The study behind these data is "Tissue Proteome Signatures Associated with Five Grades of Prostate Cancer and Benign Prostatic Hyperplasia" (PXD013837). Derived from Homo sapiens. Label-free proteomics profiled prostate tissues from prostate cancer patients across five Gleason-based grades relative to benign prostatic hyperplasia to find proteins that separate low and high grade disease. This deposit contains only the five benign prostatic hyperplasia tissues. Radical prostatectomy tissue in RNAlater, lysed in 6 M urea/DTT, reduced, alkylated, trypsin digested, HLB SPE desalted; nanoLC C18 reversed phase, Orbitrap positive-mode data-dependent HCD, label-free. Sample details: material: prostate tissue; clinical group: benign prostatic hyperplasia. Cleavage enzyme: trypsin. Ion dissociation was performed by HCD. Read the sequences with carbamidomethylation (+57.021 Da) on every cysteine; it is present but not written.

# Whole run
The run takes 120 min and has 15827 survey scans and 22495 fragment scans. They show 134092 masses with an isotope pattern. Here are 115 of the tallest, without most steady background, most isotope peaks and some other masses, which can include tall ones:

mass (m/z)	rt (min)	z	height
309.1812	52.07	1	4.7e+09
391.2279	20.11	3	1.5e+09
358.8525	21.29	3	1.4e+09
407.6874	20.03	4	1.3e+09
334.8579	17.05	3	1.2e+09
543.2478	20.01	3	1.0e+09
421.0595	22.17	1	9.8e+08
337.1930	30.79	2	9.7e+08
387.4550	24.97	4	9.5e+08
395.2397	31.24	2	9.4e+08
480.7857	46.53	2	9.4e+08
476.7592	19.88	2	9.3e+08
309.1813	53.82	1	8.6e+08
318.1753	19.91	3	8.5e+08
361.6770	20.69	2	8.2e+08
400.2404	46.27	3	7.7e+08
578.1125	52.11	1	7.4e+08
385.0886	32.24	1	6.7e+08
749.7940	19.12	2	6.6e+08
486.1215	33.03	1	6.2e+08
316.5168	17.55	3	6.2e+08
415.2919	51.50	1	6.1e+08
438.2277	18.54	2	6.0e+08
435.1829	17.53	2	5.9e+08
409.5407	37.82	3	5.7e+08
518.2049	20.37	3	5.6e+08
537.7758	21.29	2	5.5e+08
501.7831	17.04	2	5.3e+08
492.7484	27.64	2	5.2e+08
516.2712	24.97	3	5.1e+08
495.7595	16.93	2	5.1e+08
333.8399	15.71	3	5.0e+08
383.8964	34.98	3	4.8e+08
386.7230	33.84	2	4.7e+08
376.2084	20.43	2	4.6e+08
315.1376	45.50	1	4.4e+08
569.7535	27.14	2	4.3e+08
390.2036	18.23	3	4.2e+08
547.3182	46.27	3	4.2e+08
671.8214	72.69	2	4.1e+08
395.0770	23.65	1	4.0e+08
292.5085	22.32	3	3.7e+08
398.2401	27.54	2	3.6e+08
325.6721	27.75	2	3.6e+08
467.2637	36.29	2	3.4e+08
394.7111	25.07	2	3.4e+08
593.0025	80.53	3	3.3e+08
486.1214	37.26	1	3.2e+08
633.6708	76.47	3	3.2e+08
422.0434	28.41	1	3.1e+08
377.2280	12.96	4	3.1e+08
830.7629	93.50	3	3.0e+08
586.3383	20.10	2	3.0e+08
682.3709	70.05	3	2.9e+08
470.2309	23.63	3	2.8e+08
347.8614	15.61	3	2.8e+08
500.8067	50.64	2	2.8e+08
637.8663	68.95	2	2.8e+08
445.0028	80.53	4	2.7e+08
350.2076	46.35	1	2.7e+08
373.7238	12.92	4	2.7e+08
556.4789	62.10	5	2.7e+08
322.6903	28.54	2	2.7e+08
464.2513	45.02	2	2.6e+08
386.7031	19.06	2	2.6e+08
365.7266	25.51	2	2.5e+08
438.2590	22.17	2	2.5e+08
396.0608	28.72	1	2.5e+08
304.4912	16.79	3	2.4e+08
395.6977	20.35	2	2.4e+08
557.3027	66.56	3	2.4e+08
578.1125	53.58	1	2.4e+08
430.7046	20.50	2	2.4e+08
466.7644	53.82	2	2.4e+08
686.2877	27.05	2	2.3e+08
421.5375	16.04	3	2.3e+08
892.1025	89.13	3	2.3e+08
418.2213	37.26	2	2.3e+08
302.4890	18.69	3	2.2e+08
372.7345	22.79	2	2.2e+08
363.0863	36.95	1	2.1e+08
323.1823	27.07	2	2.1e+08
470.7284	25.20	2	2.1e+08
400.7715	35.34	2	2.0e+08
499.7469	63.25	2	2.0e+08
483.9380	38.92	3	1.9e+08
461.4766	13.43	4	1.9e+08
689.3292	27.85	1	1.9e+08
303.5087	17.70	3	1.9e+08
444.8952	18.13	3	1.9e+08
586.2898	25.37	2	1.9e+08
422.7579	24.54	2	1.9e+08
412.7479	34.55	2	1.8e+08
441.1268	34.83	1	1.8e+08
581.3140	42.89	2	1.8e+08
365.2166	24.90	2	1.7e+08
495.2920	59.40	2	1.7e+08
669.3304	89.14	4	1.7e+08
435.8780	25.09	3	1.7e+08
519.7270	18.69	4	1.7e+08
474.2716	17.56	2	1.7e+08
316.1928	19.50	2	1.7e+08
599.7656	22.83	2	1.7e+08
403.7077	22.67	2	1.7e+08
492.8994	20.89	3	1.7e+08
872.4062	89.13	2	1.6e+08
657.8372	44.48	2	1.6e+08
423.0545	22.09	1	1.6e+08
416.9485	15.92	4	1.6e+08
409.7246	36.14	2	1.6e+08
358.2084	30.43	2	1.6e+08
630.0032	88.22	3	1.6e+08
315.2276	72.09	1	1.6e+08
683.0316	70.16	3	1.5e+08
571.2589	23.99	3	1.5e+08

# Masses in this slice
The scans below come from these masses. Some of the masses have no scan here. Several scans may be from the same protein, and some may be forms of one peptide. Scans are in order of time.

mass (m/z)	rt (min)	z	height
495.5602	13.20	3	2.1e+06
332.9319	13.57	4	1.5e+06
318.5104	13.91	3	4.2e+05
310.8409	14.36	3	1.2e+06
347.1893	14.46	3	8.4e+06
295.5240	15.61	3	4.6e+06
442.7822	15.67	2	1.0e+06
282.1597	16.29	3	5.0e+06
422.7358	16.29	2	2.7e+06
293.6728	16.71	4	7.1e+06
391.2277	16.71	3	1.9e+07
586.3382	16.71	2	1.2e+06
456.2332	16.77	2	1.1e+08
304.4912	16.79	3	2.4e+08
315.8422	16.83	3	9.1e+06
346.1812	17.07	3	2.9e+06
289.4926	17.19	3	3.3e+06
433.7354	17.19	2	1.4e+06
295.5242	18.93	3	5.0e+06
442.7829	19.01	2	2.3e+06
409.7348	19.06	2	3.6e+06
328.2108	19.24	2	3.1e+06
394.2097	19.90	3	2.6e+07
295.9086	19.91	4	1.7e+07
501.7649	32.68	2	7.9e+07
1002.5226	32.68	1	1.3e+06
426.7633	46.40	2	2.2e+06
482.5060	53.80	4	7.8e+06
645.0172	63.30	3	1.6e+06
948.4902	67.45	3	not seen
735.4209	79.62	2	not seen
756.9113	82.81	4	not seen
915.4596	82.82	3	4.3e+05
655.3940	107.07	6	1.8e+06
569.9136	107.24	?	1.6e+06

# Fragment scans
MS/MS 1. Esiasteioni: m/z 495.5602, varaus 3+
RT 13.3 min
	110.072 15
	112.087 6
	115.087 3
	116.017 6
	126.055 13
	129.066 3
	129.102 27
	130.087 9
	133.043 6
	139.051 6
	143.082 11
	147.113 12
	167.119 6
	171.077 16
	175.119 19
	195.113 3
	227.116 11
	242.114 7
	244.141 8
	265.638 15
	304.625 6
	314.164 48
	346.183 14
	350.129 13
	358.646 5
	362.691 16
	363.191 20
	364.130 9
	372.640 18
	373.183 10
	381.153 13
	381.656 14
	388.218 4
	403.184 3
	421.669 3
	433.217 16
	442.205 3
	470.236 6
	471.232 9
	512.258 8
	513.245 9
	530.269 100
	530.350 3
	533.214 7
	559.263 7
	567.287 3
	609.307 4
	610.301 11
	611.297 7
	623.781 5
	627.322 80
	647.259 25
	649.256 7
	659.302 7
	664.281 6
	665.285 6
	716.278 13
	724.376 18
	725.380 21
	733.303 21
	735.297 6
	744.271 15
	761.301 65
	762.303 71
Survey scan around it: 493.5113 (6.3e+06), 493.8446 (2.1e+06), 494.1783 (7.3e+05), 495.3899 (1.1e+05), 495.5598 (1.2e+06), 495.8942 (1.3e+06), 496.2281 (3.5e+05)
Best hit: SRECNNPPPSGGGR [very strong, 99%]
Marked peaks: 112.087 immonium R-NH3 | 133.043 immonium C(cam) | 167.119 internal-PP-CO | 175.119 y1 | 195.113 internal-PP | 227.116 b2-NH3 | 242.114 internal-PSG | 244.141 b2 | 265.638 y6^2 | 314.164 y7^2 | 346.183 y4 | 362.691 y8^2 | 372.640 b6-NH3^2 | 373.183 b3 | 381.153 b6^2 | 433.217 y5 | 512.258 y6-H2O | 513.245 y6-NH3 | 530.269 y6 | 533.214 b4 | 609.307 y7-H2O | 610.301 y7-NH3 | 627.322 y7 | 647.259 b5 | 724.376 y8 | 733.303 a6 | 744.271 b6-NH3 | 761.301 b6

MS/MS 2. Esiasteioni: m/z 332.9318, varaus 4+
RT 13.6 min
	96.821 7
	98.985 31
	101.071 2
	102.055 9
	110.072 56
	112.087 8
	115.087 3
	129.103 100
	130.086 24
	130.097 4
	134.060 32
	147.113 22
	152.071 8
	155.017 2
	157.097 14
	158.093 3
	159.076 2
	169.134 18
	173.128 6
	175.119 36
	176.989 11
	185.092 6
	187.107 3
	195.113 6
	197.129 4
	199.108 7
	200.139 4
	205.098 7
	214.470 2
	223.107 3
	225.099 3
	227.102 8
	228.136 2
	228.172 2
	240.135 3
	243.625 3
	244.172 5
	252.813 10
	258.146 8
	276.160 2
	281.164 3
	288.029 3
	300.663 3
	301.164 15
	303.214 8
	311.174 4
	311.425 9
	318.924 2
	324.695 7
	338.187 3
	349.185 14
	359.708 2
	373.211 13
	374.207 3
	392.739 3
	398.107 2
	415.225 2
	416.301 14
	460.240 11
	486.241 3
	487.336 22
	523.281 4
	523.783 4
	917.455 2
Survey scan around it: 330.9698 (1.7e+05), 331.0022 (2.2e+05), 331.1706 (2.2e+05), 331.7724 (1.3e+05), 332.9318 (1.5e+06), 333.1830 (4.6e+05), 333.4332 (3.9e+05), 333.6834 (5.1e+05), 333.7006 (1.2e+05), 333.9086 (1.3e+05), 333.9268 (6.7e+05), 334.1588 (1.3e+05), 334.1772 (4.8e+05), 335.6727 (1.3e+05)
Best hit: SPVKEEAKSPEK [very strong, 99%]
Marked peaks: 102.055 immonium E | 129.103 y1-H2O | 130.086 y1-NH3 | 147.113 y1 | 157.097 a2 | 185.092 b2 | 187.107 y3^2 | 258.146 y2-H2O | 276.160 y2 | 311.174 y11^4 | 349.185 y9^3 | 373.211 y3 | 460.240 y4 | 523.281 y9^2 | 523.783 y9^2 iso1 | 917.455 y8

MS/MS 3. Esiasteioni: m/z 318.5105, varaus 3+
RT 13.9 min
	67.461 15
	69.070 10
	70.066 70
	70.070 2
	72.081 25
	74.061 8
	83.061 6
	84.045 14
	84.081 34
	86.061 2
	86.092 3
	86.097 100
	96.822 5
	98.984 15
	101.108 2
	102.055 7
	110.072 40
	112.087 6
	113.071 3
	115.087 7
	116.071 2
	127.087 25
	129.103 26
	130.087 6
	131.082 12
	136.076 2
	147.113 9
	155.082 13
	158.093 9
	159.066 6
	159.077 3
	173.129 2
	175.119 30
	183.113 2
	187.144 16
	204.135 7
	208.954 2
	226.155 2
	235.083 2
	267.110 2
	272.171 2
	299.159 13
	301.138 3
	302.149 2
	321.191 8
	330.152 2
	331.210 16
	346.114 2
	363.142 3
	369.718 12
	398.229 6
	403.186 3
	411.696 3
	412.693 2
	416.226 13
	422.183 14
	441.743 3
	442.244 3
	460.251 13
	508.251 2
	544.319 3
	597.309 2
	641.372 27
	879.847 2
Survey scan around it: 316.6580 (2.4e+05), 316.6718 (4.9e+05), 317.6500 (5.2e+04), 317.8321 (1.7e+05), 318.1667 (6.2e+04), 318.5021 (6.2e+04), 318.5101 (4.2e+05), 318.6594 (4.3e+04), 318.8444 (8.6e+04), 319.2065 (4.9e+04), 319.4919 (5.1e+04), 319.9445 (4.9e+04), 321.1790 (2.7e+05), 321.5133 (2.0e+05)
Best hit: ASGPPKGPSR [very strong, 99%]
Marked peaks: 70.066 immonium P | 84.081 immonium K-NH3 | 101.108 immonium K | 112.087 immonium R-NH3 | 131.082 a2 | 158.093 y1-NH3 | 159.077 b2 | 175.119 y1 | 321.191 y6^2 | 369.718 y7^2 | 398.229 y8^2 | 416.226 y4 | 441.743 y9^2 | 442.244 y9^2 iso1 | 544.319 y5 | 641.372 y6

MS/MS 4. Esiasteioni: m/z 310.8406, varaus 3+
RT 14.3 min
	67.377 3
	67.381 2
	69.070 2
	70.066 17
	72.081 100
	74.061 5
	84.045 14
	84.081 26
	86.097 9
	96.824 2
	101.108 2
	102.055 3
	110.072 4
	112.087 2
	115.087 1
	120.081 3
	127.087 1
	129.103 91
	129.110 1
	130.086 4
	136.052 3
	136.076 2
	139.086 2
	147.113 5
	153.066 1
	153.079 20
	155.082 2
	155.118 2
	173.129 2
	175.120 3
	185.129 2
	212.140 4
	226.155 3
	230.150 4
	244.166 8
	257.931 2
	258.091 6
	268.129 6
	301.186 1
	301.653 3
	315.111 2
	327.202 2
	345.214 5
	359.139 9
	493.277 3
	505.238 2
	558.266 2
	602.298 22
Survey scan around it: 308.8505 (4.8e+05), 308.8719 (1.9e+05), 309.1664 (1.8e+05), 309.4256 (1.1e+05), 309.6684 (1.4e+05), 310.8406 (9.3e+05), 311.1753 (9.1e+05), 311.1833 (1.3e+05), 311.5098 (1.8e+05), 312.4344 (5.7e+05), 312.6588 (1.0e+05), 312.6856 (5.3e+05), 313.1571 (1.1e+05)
Best hit: VTKPCTPK [very strong, 99%]
Marked peaks: 70.066 immonium P | 72.081 immonium V | 74.061 y1^2 | 84.081 immonium K-NH3 | 101.108 immonium K | 129.103 y1-H2O | 130.086 y1-NH3 | 147.113 y1 | 173.129 a2 | 212.140 internal-TK-H2O | 226.155 y2-H2O | 230.150 internal-TK | 244.166 y2 | 258.091 internal-PC | 301.653 y5^2 | 327.202 y3-H2O | 345.214 y3 | 359.139 internal-PCT | 602.298 y5

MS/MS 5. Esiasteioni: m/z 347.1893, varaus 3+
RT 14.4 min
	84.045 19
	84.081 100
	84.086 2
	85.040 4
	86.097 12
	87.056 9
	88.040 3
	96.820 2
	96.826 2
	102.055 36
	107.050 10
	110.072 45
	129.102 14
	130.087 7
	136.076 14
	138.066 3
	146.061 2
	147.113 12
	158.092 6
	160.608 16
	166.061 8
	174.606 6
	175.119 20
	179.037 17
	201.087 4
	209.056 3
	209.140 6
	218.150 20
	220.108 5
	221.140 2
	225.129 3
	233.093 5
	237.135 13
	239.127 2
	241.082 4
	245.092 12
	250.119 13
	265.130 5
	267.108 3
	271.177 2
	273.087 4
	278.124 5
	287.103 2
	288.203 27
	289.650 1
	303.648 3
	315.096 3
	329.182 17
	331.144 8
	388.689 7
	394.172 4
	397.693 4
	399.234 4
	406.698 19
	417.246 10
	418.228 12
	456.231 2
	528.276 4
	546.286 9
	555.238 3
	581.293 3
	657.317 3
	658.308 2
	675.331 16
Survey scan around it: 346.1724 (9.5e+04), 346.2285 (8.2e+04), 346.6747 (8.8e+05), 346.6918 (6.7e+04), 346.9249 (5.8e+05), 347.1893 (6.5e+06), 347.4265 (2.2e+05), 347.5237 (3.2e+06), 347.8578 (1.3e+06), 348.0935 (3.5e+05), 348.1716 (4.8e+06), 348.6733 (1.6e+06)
Best hit: KVHEEEIR [very strong, 99%]
Marked peaks: 84.045 immonium E-H2O | 84.081 immonium K-NH3 | 86.097 immonium L/I | 102.055 immonium E | 110.072 immonium H | 158.092 y1-NH3 | 174.606 b3-NH3^2 | 175.119 y1 | 239.127 b4-NH3^2 | 271.177 y2-NH3 | 288.203 y2 | 303.648 b5-NH3^2 | 397.693 y6-H2O^2 | 399.234 y3-H2O | 406.698 y6^2 | 417.246 y3 | 456.231 y7^2 | 528.276 y4-H2O | 546.286 y4 | 657.317 y5-H2O | 658.308 y5-NH3 | 675.331 y5

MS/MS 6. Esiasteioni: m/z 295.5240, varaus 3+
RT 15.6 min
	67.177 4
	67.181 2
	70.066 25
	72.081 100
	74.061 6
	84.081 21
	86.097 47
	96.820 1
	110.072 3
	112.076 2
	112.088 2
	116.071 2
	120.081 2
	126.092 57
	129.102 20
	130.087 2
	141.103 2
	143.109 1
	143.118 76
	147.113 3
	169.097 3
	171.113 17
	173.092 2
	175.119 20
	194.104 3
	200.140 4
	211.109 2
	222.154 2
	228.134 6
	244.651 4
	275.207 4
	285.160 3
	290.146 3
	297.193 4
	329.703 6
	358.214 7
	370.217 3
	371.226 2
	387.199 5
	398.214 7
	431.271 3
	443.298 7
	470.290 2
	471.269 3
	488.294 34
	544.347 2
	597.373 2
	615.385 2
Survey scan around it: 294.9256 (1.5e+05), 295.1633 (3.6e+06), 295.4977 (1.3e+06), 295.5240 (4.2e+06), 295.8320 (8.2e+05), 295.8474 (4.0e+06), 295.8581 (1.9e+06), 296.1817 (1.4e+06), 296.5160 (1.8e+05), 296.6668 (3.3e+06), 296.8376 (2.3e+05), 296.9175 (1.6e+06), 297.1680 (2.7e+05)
Best hit: VAVATPAKK [very strong, 99%]
Marked peaks: 70.066 immonium P | 72.081 immonium V | 74.061 y1^2 | 84.081 immonium K-NH3 | 129.102 y1-H2O | 130.087 y1-NH3 | 141.103 internal-PA-CO | 143.118 a2 | 147.113 y1 | 169.097 internal-PA | 171.113 b2 | 173.092 internal-AT | 200.140 internal-AK | 222.154 y4^2 | 275.207 y2 | 297.193 internal-PAK | 443.298 y4 | 544.347 y5 | 597.373 y6-H2O | 615.385 y6

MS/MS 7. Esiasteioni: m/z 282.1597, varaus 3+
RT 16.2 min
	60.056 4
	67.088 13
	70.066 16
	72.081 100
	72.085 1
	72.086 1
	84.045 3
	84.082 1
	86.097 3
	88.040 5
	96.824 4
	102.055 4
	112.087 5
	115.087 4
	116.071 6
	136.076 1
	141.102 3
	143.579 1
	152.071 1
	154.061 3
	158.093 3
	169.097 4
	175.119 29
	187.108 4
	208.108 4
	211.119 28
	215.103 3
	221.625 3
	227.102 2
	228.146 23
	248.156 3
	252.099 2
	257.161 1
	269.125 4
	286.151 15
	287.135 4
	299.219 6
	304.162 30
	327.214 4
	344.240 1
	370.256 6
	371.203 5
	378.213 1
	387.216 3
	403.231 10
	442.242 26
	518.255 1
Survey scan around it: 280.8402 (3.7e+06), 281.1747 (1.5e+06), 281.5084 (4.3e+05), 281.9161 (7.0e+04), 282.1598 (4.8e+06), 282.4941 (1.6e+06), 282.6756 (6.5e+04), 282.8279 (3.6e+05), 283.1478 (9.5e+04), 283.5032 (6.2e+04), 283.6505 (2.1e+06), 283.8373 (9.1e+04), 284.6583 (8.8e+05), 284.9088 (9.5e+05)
Best hit: ARVDVER [very strong, 99%]
Marked peaks: 72.081 immonium V | 84.045 immonium E-H2O | 88.040 immonium D | 102.055 immonium E | 112.087 immonium R-NH3 | 143.579 y2-H2O^2 | 158.093 y1-NH3 | 175.119 y1 | 187.108 internal-VD-CO | 211.119 b2-NH3 | 215.103 internal-VD | 221.625 b4^2 | 228.146 b2 | 286.151 y2-H2O | 287.135 y2-NH3 | 299.219 a3 | 304.162 y2 | 327.214 b3 | 371.203 internal-RVD | 378.213 y6-H2O^2 | 387.216 y6^2 | 403.231 y3 | 442.242 b4 | 518.255 y4

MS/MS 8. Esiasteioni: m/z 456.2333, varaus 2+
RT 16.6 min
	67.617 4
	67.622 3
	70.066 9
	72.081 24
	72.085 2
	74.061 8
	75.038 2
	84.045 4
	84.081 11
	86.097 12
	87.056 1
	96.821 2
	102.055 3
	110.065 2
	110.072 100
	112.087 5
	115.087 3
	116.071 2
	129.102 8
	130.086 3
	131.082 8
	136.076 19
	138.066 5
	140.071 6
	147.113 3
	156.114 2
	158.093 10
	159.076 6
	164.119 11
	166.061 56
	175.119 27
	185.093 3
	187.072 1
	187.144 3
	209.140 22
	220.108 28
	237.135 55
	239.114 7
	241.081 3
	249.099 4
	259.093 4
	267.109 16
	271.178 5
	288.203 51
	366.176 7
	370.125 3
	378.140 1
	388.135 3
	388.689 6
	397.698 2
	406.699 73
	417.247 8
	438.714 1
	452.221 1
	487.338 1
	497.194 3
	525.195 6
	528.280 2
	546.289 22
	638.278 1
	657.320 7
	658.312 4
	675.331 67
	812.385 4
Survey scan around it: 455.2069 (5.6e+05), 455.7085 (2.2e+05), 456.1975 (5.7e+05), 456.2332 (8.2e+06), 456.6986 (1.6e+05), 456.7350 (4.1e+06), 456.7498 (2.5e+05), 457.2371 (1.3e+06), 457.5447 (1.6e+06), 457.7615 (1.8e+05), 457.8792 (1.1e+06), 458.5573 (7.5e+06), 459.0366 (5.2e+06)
Against scan 5, the neutral mass is about 128.09 Da lighter. The peaks in common include scan 5's y1, y2, y3, y4, y5 and y6^2.
Best hit: VHEEEIR [very strong, 99%]
Marked peaks: 72.081 immonium V | 84.045 immonium E-H2O | 86.097 immonium L/I | 102.055 immonium E | 110.072 immonium H | 112.087 immonium R-NH3 | 158.093 y1-NH3 | 175.119 y1 | 209.140 a2 | 237.135 b2 | 239.114 internal-HE-CO | 241.081 internal-EE-H2O | 249.099 internal-HE-H2O | 259.093 internal-EE | 267.109 internal-HE | 271.178 y2-NH3 | 288.203 y2 | 366.176 b3 | 370.125 internal-EEE-H2O | 388.135 internal-EEE | 397.698 y6-H2O^2 | 406.699 y6^2 | 417.247 y3 | 525.195 internal-HEEE | 528.280 y4-H2O | 546.289 y4 | 657.320 y5-H2O | 675.331 y5 | 812.385 y6

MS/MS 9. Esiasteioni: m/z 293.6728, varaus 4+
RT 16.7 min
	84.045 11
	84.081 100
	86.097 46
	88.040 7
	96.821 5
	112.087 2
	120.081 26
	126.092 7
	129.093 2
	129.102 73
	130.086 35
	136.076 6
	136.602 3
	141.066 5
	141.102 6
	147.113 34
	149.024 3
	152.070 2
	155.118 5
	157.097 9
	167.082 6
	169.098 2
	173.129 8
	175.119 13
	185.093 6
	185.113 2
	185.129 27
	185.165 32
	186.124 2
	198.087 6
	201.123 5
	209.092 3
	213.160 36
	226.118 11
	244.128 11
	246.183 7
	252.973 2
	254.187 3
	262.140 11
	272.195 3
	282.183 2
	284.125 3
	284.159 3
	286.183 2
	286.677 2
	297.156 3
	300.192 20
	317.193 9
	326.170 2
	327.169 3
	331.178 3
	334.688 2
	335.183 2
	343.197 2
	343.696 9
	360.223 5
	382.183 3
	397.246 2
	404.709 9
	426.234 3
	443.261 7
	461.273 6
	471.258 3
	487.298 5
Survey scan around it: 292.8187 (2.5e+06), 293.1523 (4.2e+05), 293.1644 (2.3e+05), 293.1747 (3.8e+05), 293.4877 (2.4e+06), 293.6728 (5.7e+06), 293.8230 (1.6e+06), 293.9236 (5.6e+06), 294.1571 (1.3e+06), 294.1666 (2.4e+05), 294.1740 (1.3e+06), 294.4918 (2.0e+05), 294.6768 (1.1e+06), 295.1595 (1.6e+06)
Best hit: VLSPADKTNVK [very strong, 99%]
Marked peaks: 84.081 immonium K-NH3 | 86.097 immonium L/I | 88.040 immonium D | 129.102 y1-H2O | 130.086 y1-NH3 | 147.113 y1 | 185.165 a2 | 213.160 b2 | 246.183 y2 | 272.195 a3 | 282.183 b3-H2O | 284.125 internal-PAD | 286.183 y5-H2O^2 | 286.677 y5-NH3^2 | 300.192 b3 | 343.197 y3-NH3 | 343.696 y6-H2O^2 | 360.223 y3 | 397.246 b4 | 443.261 y4-H2O | 461.273 y4 | 471.258 y9-H2O^2

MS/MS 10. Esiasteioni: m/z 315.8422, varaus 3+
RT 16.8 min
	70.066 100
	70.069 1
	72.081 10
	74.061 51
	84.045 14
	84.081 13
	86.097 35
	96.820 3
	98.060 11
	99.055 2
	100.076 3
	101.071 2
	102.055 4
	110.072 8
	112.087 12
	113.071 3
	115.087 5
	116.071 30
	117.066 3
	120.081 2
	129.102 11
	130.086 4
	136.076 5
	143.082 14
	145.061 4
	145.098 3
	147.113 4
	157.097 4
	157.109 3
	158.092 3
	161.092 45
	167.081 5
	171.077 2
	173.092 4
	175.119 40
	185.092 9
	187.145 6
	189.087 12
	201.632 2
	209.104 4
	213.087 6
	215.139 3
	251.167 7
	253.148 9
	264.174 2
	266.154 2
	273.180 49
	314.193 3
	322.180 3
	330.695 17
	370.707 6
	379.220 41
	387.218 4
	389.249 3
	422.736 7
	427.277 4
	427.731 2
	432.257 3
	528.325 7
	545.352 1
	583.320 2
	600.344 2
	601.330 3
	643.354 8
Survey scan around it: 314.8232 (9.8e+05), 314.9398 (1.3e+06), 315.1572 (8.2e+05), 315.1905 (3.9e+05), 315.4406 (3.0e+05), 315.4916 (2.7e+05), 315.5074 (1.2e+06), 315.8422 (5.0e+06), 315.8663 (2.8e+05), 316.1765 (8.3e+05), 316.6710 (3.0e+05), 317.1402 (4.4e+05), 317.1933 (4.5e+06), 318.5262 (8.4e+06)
Best hit: TSPDTLRR [very strong, 99%]
Marked peaks: 70.066 immonium P | 74.061 a1 | 86.097 immonium L/I | 112.087 immonium R-NH3 | 157.097 internal-SP-CO | 157.109 y1-H2O | 158.092 y1-NH3 | 161.092 a2 | 167.081 internal-SP-H2O | 171.077 b2-H2O | 175.119 y1 | 185.092 internal-SP | 187.145 internal-TL-CO | 189.087 b2 | 213.087 internal-PD | 215.139 internal-TL | 253.148 y6^3 | 264.174 y4-H2O^2 | 273.180 y4^2 | 314.193 y2-NH3 | 322.180 y5-NH3^2 | 330.695 y5^2 | 370.707 y6-NH3^2 | 379.220 y6^2 | 422.736 y7^2 | 427.277 y3-NH3 | 528.325 y4-NH3 | 545.352 y4 | 583.320 internal-PDTLR | 643.354 y5-NH3

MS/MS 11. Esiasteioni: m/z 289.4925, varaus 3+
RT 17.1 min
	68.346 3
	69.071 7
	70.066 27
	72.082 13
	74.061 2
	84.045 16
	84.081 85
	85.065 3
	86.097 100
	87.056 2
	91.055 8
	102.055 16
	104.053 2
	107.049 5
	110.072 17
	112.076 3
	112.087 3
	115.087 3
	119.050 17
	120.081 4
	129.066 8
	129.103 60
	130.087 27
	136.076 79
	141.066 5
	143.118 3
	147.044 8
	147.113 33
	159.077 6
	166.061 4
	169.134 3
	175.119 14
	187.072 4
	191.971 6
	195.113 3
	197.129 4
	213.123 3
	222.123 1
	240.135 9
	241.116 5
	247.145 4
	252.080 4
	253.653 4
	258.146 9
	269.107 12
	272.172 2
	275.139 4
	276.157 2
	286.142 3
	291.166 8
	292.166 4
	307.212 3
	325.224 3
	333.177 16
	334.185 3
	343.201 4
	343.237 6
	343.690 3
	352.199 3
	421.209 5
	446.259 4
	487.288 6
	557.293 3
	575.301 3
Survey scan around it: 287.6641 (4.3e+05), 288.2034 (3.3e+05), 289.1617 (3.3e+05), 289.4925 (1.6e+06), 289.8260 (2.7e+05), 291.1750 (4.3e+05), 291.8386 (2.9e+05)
Best hit: YKELGEK [very strong, 99%]
Marked peaks: 74.061 y1^2 | 84.045 immonium E-H2O | 84.081 immonium K-NH3 | 86.097 immonium L/I | 102.055 immonium E | 129.103 y1-H2O | 130.087 y1-NH3 | 136.076 immonium Y | 147.113 y1 | 159.077 internal-GE-CO | 187.072 internal-GE | 258.146 y2-H2O | 275.139 b2-NH3 | 276.157 y2 | 292.166 b2 | 333.177 y3 | 343.201 y6-H2O^2 | 343.690 y6-NH3^2 | 352.199 y6^2 | 421.209 b3 | 446.259 y4 | 557.293 y5-H2O | 575.301 y5

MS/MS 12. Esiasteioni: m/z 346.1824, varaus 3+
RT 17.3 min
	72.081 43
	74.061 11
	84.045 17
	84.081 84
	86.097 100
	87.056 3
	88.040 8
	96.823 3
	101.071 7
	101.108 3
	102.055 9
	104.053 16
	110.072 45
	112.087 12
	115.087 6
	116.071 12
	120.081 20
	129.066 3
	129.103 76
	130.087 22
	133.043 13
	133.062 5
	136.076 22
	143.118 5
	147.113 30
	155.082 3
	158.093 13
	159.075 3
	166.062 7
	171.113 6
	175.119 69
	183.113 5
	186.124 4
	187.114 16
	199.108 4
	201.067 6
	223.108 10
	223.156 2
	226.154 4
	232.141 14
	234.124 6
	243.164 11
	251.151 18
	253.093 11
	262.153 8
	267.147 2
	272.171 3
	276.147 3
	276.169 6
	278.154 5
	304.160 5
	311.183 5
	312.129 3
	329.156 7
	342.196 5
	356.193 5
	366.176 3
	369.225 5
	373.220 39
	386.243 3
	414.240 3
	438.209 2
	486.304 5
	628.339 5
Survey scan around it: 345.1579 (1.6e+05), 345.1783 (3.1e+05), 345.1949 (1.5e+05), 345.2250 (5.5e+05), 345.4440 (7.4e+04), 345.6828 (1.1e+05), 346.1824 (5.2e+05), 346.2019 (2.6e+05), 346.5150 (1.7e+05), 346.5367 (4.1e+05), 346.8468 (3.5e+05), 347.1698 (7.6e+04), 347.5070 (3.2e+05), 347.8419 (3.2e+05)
Best hit: RKEVDMMK [strong, 90%]
Marked peaks: 72.081 immonium V | 74.061 y1^2 | 84.045 immonium E-H2O | 84.081 immonium K-NH3 | 88.040 immonium D | 101.108 immonium K | 102.055 immonium E | 104.053 immonium M | 112.087 immonium R-NH3 | 129.103 y1-H2O | 130.087 y1-NH3 | 147.113 y1 | 278.154 y2 | 386.243 a3 | 414.240 b3 | 628.339 b5

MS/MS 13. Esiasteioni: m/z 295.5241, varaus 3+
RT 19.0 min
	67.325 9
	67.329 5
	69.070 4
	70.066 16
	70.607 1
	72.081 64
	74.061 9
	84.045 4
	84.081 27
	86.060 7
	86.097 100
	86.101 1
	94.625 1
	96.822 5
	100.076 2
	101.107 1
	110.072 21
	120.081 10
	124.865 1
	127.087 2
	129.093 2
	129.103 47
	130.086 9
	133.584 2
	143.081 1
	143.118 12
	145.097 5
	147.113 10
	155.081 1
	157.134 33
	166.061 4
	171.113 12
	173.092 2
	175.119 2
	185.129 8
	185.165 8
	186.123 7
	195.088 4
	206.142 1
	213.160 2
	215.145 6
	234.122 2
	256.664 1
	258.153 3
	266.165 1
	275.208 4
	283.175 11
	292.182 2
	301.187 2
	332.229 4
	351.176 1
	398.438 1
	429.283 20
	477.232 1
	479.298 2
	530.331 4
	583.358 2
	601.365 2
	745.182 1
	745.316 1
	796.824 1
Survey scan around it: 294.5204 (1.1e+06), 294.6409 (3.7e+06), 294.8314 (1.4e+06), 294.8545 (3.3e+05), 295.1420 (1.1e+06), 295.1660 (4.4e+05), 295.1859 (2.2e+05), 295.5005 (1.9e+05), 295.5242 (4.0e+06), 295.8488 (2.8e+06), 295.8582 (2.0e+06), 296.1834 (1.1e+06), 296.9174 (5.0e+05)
Best hit: ALVATPGKK [very strong, 99%]
Marked peaks: 70.066 immonium P | 72.081 immonium V | 74.061 y1^2 | 84.081 immonium K-NH3 | 86.097 immonium L/I | 101.107 immonium K | 127.087 internal-PG-CO | 129.103 y1-H2O | 130.086 y1-NH3 | 143.118 internal-VA-CO | 145.097 internal-AT-CO | 147.113 y1 | 155.081 internal-PG | 157.134 a2 | 171.113 internal-VA | 173.092 internal-AT | 185.129 b2 | 185.165 internal-LV-CO | 186.123 internal-GK | 213.160 internal-LV | 215.145 y4^2 | 256.664 y5-H2O^2 | 275.208 y2 | 283.175 internal-PGK | 292.182 y6-H2O^2 | 301.187 y6^2 | 332.229 y3 | 429.283 y4 | 530.331 y5 | 583.358 y6-H2O | 601.365 y6

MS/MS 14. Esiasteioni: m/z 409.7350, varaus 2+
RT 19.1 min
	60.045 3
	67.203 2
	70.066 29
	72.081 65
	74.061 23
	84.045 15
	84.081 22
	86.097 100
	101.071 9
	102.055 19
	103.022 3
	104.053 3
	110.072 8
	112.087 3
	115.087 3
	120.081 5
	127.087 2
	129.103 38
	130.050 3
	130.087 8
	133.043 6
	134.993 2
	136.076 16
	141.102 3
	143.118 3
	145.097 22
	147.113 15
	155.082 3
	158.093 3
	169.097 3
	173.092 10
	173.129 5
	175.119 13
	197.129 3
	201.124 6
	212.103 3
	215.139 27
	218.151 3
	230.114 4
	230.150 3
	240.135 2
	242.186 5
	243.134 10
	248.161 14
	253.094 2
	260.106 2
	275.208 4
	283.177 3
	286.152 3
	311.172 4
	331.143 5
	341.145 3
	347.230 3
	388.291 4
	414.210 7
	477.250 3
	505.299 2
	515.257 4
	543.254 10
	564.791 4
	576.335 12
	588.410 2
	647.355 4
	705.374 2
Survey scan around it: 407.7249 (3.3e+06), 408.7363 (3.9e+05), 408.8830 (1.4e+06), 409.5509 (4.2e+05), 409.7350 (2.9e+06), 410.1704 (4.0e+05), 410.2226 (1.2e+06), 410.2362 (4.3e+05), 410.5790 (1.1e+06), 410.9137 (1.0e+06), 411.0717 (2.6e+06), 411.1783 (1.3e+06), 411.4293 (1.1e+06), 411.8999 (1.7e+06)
Best hit: LEAGTVTK [very strong, 99%]
Marked peaks: 72.081 immonium V | 74.061 immonium T | 84.045 immonium E-H2O | 84.081 immonium K-NH3 | 86.097 immonium L/I | 102.055 immonium E | 129.103 y1-H2O | 130.087 y1-NH3 | 147.113 y1 | 173.129 internal-TV-CO | 201.124 internal-TV | 212.103 internal-AGT-H2O | 215.139 a2 | 230.114 internal-AGT | 230.150 y2-H2O | 243.134 b2 | 248.161 y2 | 347.230 y3 | 505.299 y5 | 576.335 y6 | 705.374 y7
Probable second peptide in the scan: REQEVTVLKK, 3+, precursor 410.58. Ions: 275.208 y2 | 286.152 b2 | 388.291 y3 | 414.210 b3 | 543.254 b4 | 588.410 y5

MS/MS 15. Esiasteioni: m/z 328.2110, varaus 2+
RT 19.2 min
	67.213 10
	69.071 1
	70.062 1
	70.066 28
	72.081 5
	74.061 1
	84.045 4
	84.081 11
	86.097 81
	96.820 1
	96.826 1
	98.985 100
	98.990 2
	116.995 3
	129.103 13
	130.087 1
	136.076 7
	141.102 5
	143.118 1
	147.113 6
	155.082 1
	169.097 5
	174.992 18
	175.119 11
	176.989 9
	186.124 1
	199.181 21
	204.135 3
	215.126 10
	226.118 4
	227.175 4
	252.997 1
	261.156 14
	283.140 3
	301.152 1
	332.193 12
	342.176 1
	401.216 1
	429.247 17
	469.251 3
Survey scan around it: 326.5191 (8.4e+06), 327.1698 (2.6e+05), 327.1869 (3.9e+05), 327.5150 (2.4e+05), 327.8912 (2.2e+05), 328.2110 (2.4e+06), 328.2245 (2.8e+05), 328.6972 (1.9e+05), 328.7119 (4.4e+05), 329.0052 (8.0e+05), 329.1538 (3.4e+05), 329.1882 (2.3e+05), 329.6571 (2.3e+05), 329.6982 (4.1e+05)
Best hit: ILPAGGK [very strong, 99%]
Marked peaks: 70.066 immonium P | 84.081 immonium K-NH3 | 86.097 immonium L/I | 129.103 y1-H2O | 130.087 y1-NH3 | 141.102 internal-PA-CO | 147.113 y1 | 169.097 internal-PA | 186.124 y2-H2O | 199.181 a2 | 204.135 y2 | 215.126 y5^2 | 226.118 internal-PAG | 227.175 b2 | 261.156 y3 | 283.140 internal-PAGG | 332.193 y4 | 429.247 y5

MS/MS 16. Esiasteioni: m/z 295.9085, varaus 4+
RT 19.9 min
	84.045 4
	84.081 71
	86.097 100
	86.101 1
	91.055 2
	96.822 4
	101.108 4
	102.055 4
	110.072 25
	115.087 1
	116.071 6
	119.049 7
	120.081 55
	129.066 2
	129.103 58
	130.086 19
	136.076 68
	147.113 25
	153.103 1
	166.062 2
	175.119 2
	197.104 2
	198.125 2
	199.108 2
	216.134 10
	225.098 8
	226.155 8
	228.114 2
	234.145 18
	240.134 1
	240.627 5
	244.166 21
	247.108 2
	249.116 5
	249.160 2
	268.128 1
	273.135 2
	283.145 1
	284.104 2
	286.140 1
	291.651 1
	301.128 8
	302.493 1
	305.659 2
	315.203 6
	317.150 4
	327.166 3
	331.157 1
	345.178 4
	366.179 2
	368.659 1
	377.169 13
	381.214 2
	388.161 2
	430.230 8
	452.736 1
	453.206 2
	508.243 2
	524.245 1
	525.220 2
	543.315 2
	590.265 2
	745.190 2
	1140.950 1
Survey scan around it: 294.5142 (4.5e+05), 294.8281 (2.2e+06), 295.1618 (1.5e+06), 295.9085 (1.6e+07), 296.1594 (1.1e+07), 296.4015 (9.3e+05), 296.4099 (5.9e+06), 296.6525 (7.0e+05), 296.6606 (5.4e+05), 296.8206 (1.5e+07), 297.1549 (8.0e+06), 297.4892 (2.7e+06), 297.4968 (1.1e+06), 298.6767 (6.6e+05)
Best hit: IYHSHIDAPK [very strong, 99%]
Marked peaks: 84.081 immonium K-NH3 | 86.097 immonium L/I | 101.108 immonium K | 110.072 immonium H | 129.103 y1-H2O | 130.086 y1-NH3 | 136.076 immonium Y | 147.113 y1 | 197.104 internal-HS-CO | 225.098 internal-HS | 226.155 y2-H2O | 244.166 y2 | 249.160 a2 | 273.135 internal-YH-CO | 291.651 p-NH3^4 | 301.128 internal-YH | 315.203 y3 | 366.179 internal-HID | 388.161 internal-YHS | 430.230 y4 | 452.736 y8^2 | 453.206 internal-SHID | 525.220 internal-YHSH | 543.315 y5

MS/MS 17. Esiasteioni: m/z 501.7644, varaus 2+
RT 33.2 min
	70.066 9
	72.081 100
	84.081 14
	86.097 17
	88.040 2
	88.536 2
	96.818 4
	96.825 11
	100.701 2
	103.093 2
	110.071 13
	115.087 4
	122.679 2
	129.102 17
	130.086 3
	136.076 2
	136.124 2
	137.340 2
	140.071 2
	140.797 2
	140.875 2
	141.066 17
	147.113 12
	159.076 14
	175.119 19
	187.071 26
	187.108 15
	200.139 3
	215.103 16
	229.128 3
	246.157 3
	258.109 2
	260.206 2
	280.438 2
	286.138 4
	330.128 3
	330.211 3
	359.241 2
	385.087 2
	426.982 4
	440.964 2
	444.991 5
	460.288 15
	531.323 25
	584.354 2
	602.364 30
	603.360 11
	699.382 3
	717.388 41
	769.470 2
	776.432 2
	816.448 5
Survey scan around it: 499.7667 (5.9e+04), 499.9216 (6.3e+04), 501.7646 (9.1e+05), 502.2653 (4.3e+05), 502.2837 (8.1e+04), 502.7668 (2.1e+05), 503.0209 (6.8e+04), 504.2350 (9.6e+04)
Best hit: ADVDAATLAR [very strong, 99%]
Marked peaks: 72.081 immonium V | 86.097 immonium L/I | 88.040 immonium D | 159.076 a2 | 175.119 y1 | 187.071 b2 | 187.108 internal-DV-CO | 215.103 internal-DV | 229.128 y2-NH3 | 246.157 y2 | 258.109 internal-DAA | 286.138 b3 | 330.128 internal-DVD | 359.241 y3 | 460.288 y4 | 531.323 y5 | 584.354 y6-H2O | 602.364 y6 | 699.382 y7-H2O | 717.388 y7

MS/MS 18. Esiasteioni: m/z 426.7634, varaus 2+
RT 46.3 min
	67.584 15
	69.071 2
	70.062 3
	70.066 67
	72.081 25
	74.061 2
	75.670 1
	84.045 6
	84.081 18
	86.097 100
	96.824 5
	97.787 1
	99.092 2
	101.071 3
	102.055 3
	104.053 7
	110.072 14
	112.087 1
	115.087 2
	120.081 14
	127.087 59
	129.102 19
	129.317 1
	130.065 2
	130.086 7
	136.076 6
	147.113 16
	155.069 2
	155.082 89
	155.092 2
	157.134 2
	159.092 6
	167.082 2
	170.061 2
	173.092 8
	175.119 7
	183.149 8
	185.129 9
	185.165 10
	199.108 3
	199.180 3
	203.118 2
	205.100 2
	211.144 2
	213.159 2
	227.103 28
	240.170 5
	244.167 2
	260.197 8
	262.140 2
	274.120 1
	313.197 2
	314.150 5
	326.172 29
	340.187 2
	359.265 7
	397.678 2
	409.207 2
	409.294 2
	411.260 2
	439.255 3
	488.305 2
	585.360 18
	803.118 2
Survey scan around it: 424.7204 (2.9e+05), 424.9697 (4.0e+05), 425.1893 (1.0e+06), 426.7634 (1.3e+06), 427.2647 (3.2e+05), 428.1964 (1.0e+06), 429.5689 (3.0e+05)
Best hit: unassigned

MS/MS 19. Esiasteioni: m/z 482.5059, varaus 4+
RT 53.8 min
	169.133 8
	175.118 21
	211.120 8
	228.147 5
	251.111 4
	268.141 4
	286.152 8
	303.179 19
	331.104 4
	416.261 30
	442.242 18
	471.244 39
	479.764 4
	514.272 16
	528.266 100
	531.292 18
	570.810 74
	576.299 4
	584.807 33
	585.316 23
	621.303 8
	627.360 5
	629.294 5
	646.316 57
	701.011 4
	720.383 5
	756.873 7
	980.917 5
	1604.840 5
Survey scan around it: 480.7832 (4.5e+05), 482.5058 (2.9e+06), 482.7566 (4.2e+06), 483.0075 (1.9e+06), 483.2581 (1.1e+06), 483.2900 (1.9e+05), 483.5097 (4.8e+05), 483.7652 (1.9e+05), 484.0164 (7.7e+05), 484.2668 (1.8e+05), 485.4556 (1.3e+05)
Compared with scan 7, the neutral mass is about 1082.54 Da heavier. The peaks in common include that scan's b2, b4 and y1.
Best hit: ARVDVERDNLLDDLQR [very strong, 99%]
Marked peaks: 175.118 y1 | 211.120 b2-NH3 | 228.147 b2 | 286.152 y2-NH3 | 303.179 y2 | 416.261 y3 | 442.242 b4 | 471.244 b8^2 | 528.266 b9^2 | 531.292 y4 | 576.299 b10-NH3^2 | 584.807 b10^2 | 629.294 y5-NH3 | 646.316 y5

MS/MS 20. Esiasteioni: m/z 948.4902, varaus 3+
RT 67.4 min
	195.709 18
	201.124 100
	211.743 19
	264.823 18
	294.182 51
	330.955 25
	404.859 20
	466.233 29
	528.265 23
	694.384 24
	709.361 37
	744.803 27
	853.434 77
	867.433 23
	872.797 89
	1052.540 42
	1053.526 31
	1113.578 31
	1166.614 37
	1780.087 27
Best hit: EVDPQGLRTIGVITKLDLMDEGTDAR via the M+1 peak [very weak, 25%] / DLPPDTTLLDLQNNKITEIKDGDFK [very weak, 25%] / anything else [weak, 50%]
Another sequence also explains some of the peaks.
Marked peaks (best match): 201.124 a2 | 867.433 y16^2 | 1052.540 y19^2 | 1166.614 b11

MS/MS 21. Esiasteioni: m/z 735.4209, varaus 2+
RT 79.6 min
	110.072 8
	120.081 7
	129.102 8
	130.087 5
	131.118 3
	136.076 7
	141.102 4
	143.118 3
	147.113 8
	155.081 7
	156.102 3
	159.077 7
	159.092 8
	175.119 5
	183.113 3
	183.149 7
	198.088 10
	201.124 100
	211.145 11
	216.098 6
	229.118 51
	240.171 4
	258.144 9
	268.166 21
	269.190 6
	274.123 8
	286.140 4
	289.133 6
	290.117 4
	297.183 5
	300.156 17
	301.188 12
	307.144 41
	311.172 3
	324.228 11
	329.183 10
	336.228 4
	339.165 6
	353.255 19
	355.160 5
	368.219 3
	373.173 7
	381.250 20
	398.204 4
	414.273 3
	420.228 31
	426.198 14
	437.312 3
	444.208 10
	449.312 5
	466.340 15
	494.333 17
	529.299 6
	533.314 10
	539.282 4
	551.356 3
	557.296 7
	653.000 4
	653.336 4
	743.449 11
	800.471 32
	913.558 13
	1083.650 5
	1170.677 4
Best hit: DIASGLIGPLIICK [very strong, 99%]
Marked peaks: 129.102 y1-H2O | 130.087 y1-NH3 | 147.113 y1 | 155.081 internal-GP | 159.077 internal-AS | 183.149 internal-PL-CO | 198.088 internal-ASG-H2O | 201.124 a2 | 211.145 internal-PL | 216.098 internal-ASG | 229.118 b2 | 258.144 internal-SGL | 268.166 internal-IGP | 274.123 internal-IC | 289.133 y2-H2O | 290.117 y2-NH3 | 300.156 b3 | 307.144 y2 | 324.228 internal-PLI | 329.183 internal-IASG | 381.250 internal-LIGP | 420.228 y3 | 426.198 b5-H2O | 437.312 internal-PLII | 444.208 b5 | 529.299 a6 | 533.314 y4 | 539.282 b6-H2O | 557.296 b6 | 743.449 y6 | 800.471 y7 | 913.558 y8

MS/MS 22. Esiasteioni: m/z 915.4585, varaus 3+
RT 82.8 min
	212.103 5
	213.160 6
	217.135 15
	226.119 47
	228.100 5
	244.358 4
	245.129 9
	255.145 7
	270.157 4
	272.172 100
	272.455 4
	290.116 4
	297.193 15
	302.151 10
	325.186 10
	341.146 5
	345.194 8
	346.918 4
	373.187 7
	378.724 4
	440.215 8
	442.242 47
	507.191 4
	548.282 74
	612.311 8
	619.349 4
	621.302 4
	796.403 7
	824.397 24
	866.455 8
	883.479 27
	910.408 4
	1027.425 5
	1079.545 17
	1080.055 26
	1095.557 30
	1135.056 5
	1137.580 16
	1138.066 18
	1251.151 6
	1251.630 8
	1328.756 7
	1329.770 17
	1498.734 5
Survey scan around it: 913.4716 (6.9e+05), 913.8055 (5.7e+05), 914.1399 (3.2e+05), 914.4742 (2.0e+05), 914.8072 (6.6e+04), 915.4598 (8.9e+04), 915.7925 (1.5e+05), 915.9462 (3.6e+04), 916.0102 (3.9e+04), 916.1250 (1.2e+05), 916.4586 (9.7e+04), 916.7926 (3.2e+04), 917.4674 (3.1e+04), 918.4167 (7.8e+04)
Best hit: FPGAVDGATYILVMVDPDAPSRAEPR [strong, 90%]
Marked peaks: 213.160 internal-LV | 217.135 a2 | 226.119 internal-PGA | 245.129 b2 | 255.145 y2-NH3 | 272.172 y2 | 302.151 b3 | 325.186 internal-PGAV | 345.194 a4 | 373.187 b4 | 440.215 internal-PGAVD | 442.242 y8^2 | 548.282 y10^2 | 866.455 y8-NH3 | 883.479 y8 | 1079.545 y20^2 | 1080.055 y20^2 iso1 | 1095.557 y10

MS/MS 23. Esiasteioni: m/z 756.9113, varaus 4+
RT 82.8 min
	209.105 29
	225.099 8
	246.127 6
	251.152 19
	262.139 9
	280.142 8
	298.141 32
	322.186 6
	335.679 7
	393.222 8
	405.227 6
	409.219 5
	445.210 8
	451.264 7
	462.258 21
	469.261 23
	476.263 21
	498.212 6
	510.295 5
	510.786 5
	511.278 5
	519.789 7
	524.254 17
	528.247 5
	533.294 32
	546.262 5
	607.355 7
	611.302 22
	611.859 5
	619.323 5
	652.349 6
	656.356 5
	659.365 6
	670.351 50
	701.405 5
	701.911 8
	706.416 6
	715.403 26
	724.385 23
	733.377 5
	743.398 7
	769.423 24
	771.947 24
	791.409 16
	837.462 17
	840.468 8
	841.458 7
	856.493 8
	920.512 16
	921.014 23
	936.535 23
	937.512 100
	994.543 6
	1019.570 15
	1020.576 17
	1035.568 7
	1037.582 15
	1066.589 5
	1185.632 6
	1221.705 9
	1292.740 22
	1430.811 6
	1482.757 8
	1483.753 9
Best hit: LLSHCLLVTLAAHLPAEFTPAVHASLDK [very strong, 99%]
Marked peaks: 209.105 internal-AH | 225.099 internal-SH | 251.152 internal-HL | 262.139 y2 | 280.142 internal-AAH | 298.141 internal-PAE | 322.186 internal-AHL | 335.679 y6^2 | 393.222 internal-LAAH | 405.227 internal-PAVH | 409.219 internal-HASL | 445.210 internal-PAEF | 451.264 b4 | 462.258 y4 | 469.261 y9^2 | 476.263 internal-PAVHA | 498.212 internal-LSHC | 510.295 b9-H2O^2 | 510.786 y10-H2O^2 | 511.278 y10-NH3^2 | 519.789 y10^2 | 533.294 y5 | 611.302 b5 | 652.349 y6-H2O | 670.351 y6 | 715.403 b13^2 | 724.385 b6 | 733.377 y14-NH3^2 | 769.423 y7 | 771.947 b14^2 | 837.462 b7 | 840.468 y8 | 920.512 b17^2 | 921.014 b17^2 iso1 | 936.535 b8 | 937.512 y9 | 994.543 y19^2 | 1019.570 b9-H2O | 1020.576 b9-H2O iso1 | 1035.568 b19-H2O^2 | 1037.582 b9 | 1185.632 y11 | 1221.705 b11 | 1292.740 b12 | 1482.757 y14 | 1483.753 y14 iso1

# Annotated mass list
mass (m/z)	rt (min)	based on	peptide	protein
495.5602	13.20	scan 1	SRECNNPPPSGGGR	C7
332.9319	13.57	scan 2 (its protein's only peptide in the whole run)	SPVKEEAKSPEK	NEFH (rests on one peptide)
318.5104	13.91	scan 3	ASGPPKGPSR	CRIP2
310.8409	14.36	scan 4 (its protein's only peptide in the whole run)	VTKPCTPK	MDK (rests on one peptide)
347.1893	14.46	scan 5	KVHEEEIR	DES
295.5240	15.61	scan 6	VAVATPAKK	NCL
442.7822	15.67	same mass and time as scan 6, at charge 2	VAVATPAKK	NCL
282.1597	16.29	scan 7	ARVDVER	DES
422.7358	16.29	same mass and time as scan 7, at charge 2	ARVDVER	DES
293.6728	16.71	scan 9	VLSPADKTNVK	HBA1 (or a close relative)
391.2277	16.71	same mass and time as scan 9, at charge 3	VLSPADKTNVK	HBA1 (or a close relative)
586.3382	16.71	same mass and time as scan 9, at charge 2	VLSPADKTNVK	HBA1 (or a close relative)
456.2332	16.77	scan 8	VHEEEIR	DES
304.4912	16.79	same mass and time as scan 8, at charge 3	VHEEEIR	DES
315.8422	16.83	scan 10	TSPDTLRR	SRSF2
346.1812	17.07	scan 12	RKEVDMMK	DDAH1
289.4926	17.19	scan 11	YKELGEK	PDIA3
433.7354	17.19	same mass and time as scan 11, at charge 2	YKELGEK	PDIA3
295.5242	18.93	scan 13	ALVATPGKK	NCL
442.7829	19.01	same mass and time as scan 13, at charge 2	ALVATPGKK	NCL
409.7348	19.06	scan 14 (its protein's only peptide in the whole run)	LEAGTVTK	ARPIN (rests on one peptide)
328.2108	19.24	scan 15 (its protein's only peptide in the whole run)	ILPAGGK	NIBAN1 (rests on one peptide)
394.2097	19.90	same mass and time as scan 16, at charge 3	IYHSHIDAPK	CP
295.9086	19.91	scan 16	IYHSHIDAPK	CP
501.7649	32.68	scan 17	ADVDAATLAR	DES
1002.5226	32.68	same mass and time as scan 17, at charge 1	ADVDAATLAR	DES
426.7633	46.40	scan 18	unlabelled	-
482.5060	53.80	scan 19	ARVDVERDNLLDDLQR	DES
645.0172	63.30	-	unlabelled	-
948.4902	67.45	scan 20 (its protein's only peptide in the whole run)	EVDPQGLRTIGVITKLDLMDEGTDAR via the M+1 peak (only a guess)	DNM2 (or a close relative), if the peptide is right (rests on one peptide)
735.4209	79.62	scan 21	DIASGLIGPLIICK	CP
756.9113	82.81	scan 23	LLSHCLLVTLAAHLPAEFTPAVHASLDK	HBA1 (or a close relative)
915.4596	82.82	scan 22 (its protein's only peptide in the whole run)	FPGAVDGATYILVMVDPDAPSRAEPR	PEBP4 (rests on one peptide)
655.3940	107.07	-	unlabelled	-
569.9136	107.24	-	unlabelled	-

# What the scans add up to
- Scans 5, 7, 8, 17 and 19: 5 peptides of Desmin (DES, P17661). These scans cover residues 174-189, 213-222 and 241-248 of its 470 residues.
- Scans 6 and 13: 2 peptides of Nucleolin (NCL, P19338). These scans cover residues 72-80 and 117-125 of its 710 residues.
- Scans 9 and 23: 2 peptides of Hemoglobin subunit alpha (HBA1, P69905). These scans cover residues 2-12 and 101-128 of its 142 residues.
- Scans 16 and 21: 2 peptides of Ceruloplasmin (CP, P00450). These scans cover residues 178-201 of its 1065 residues.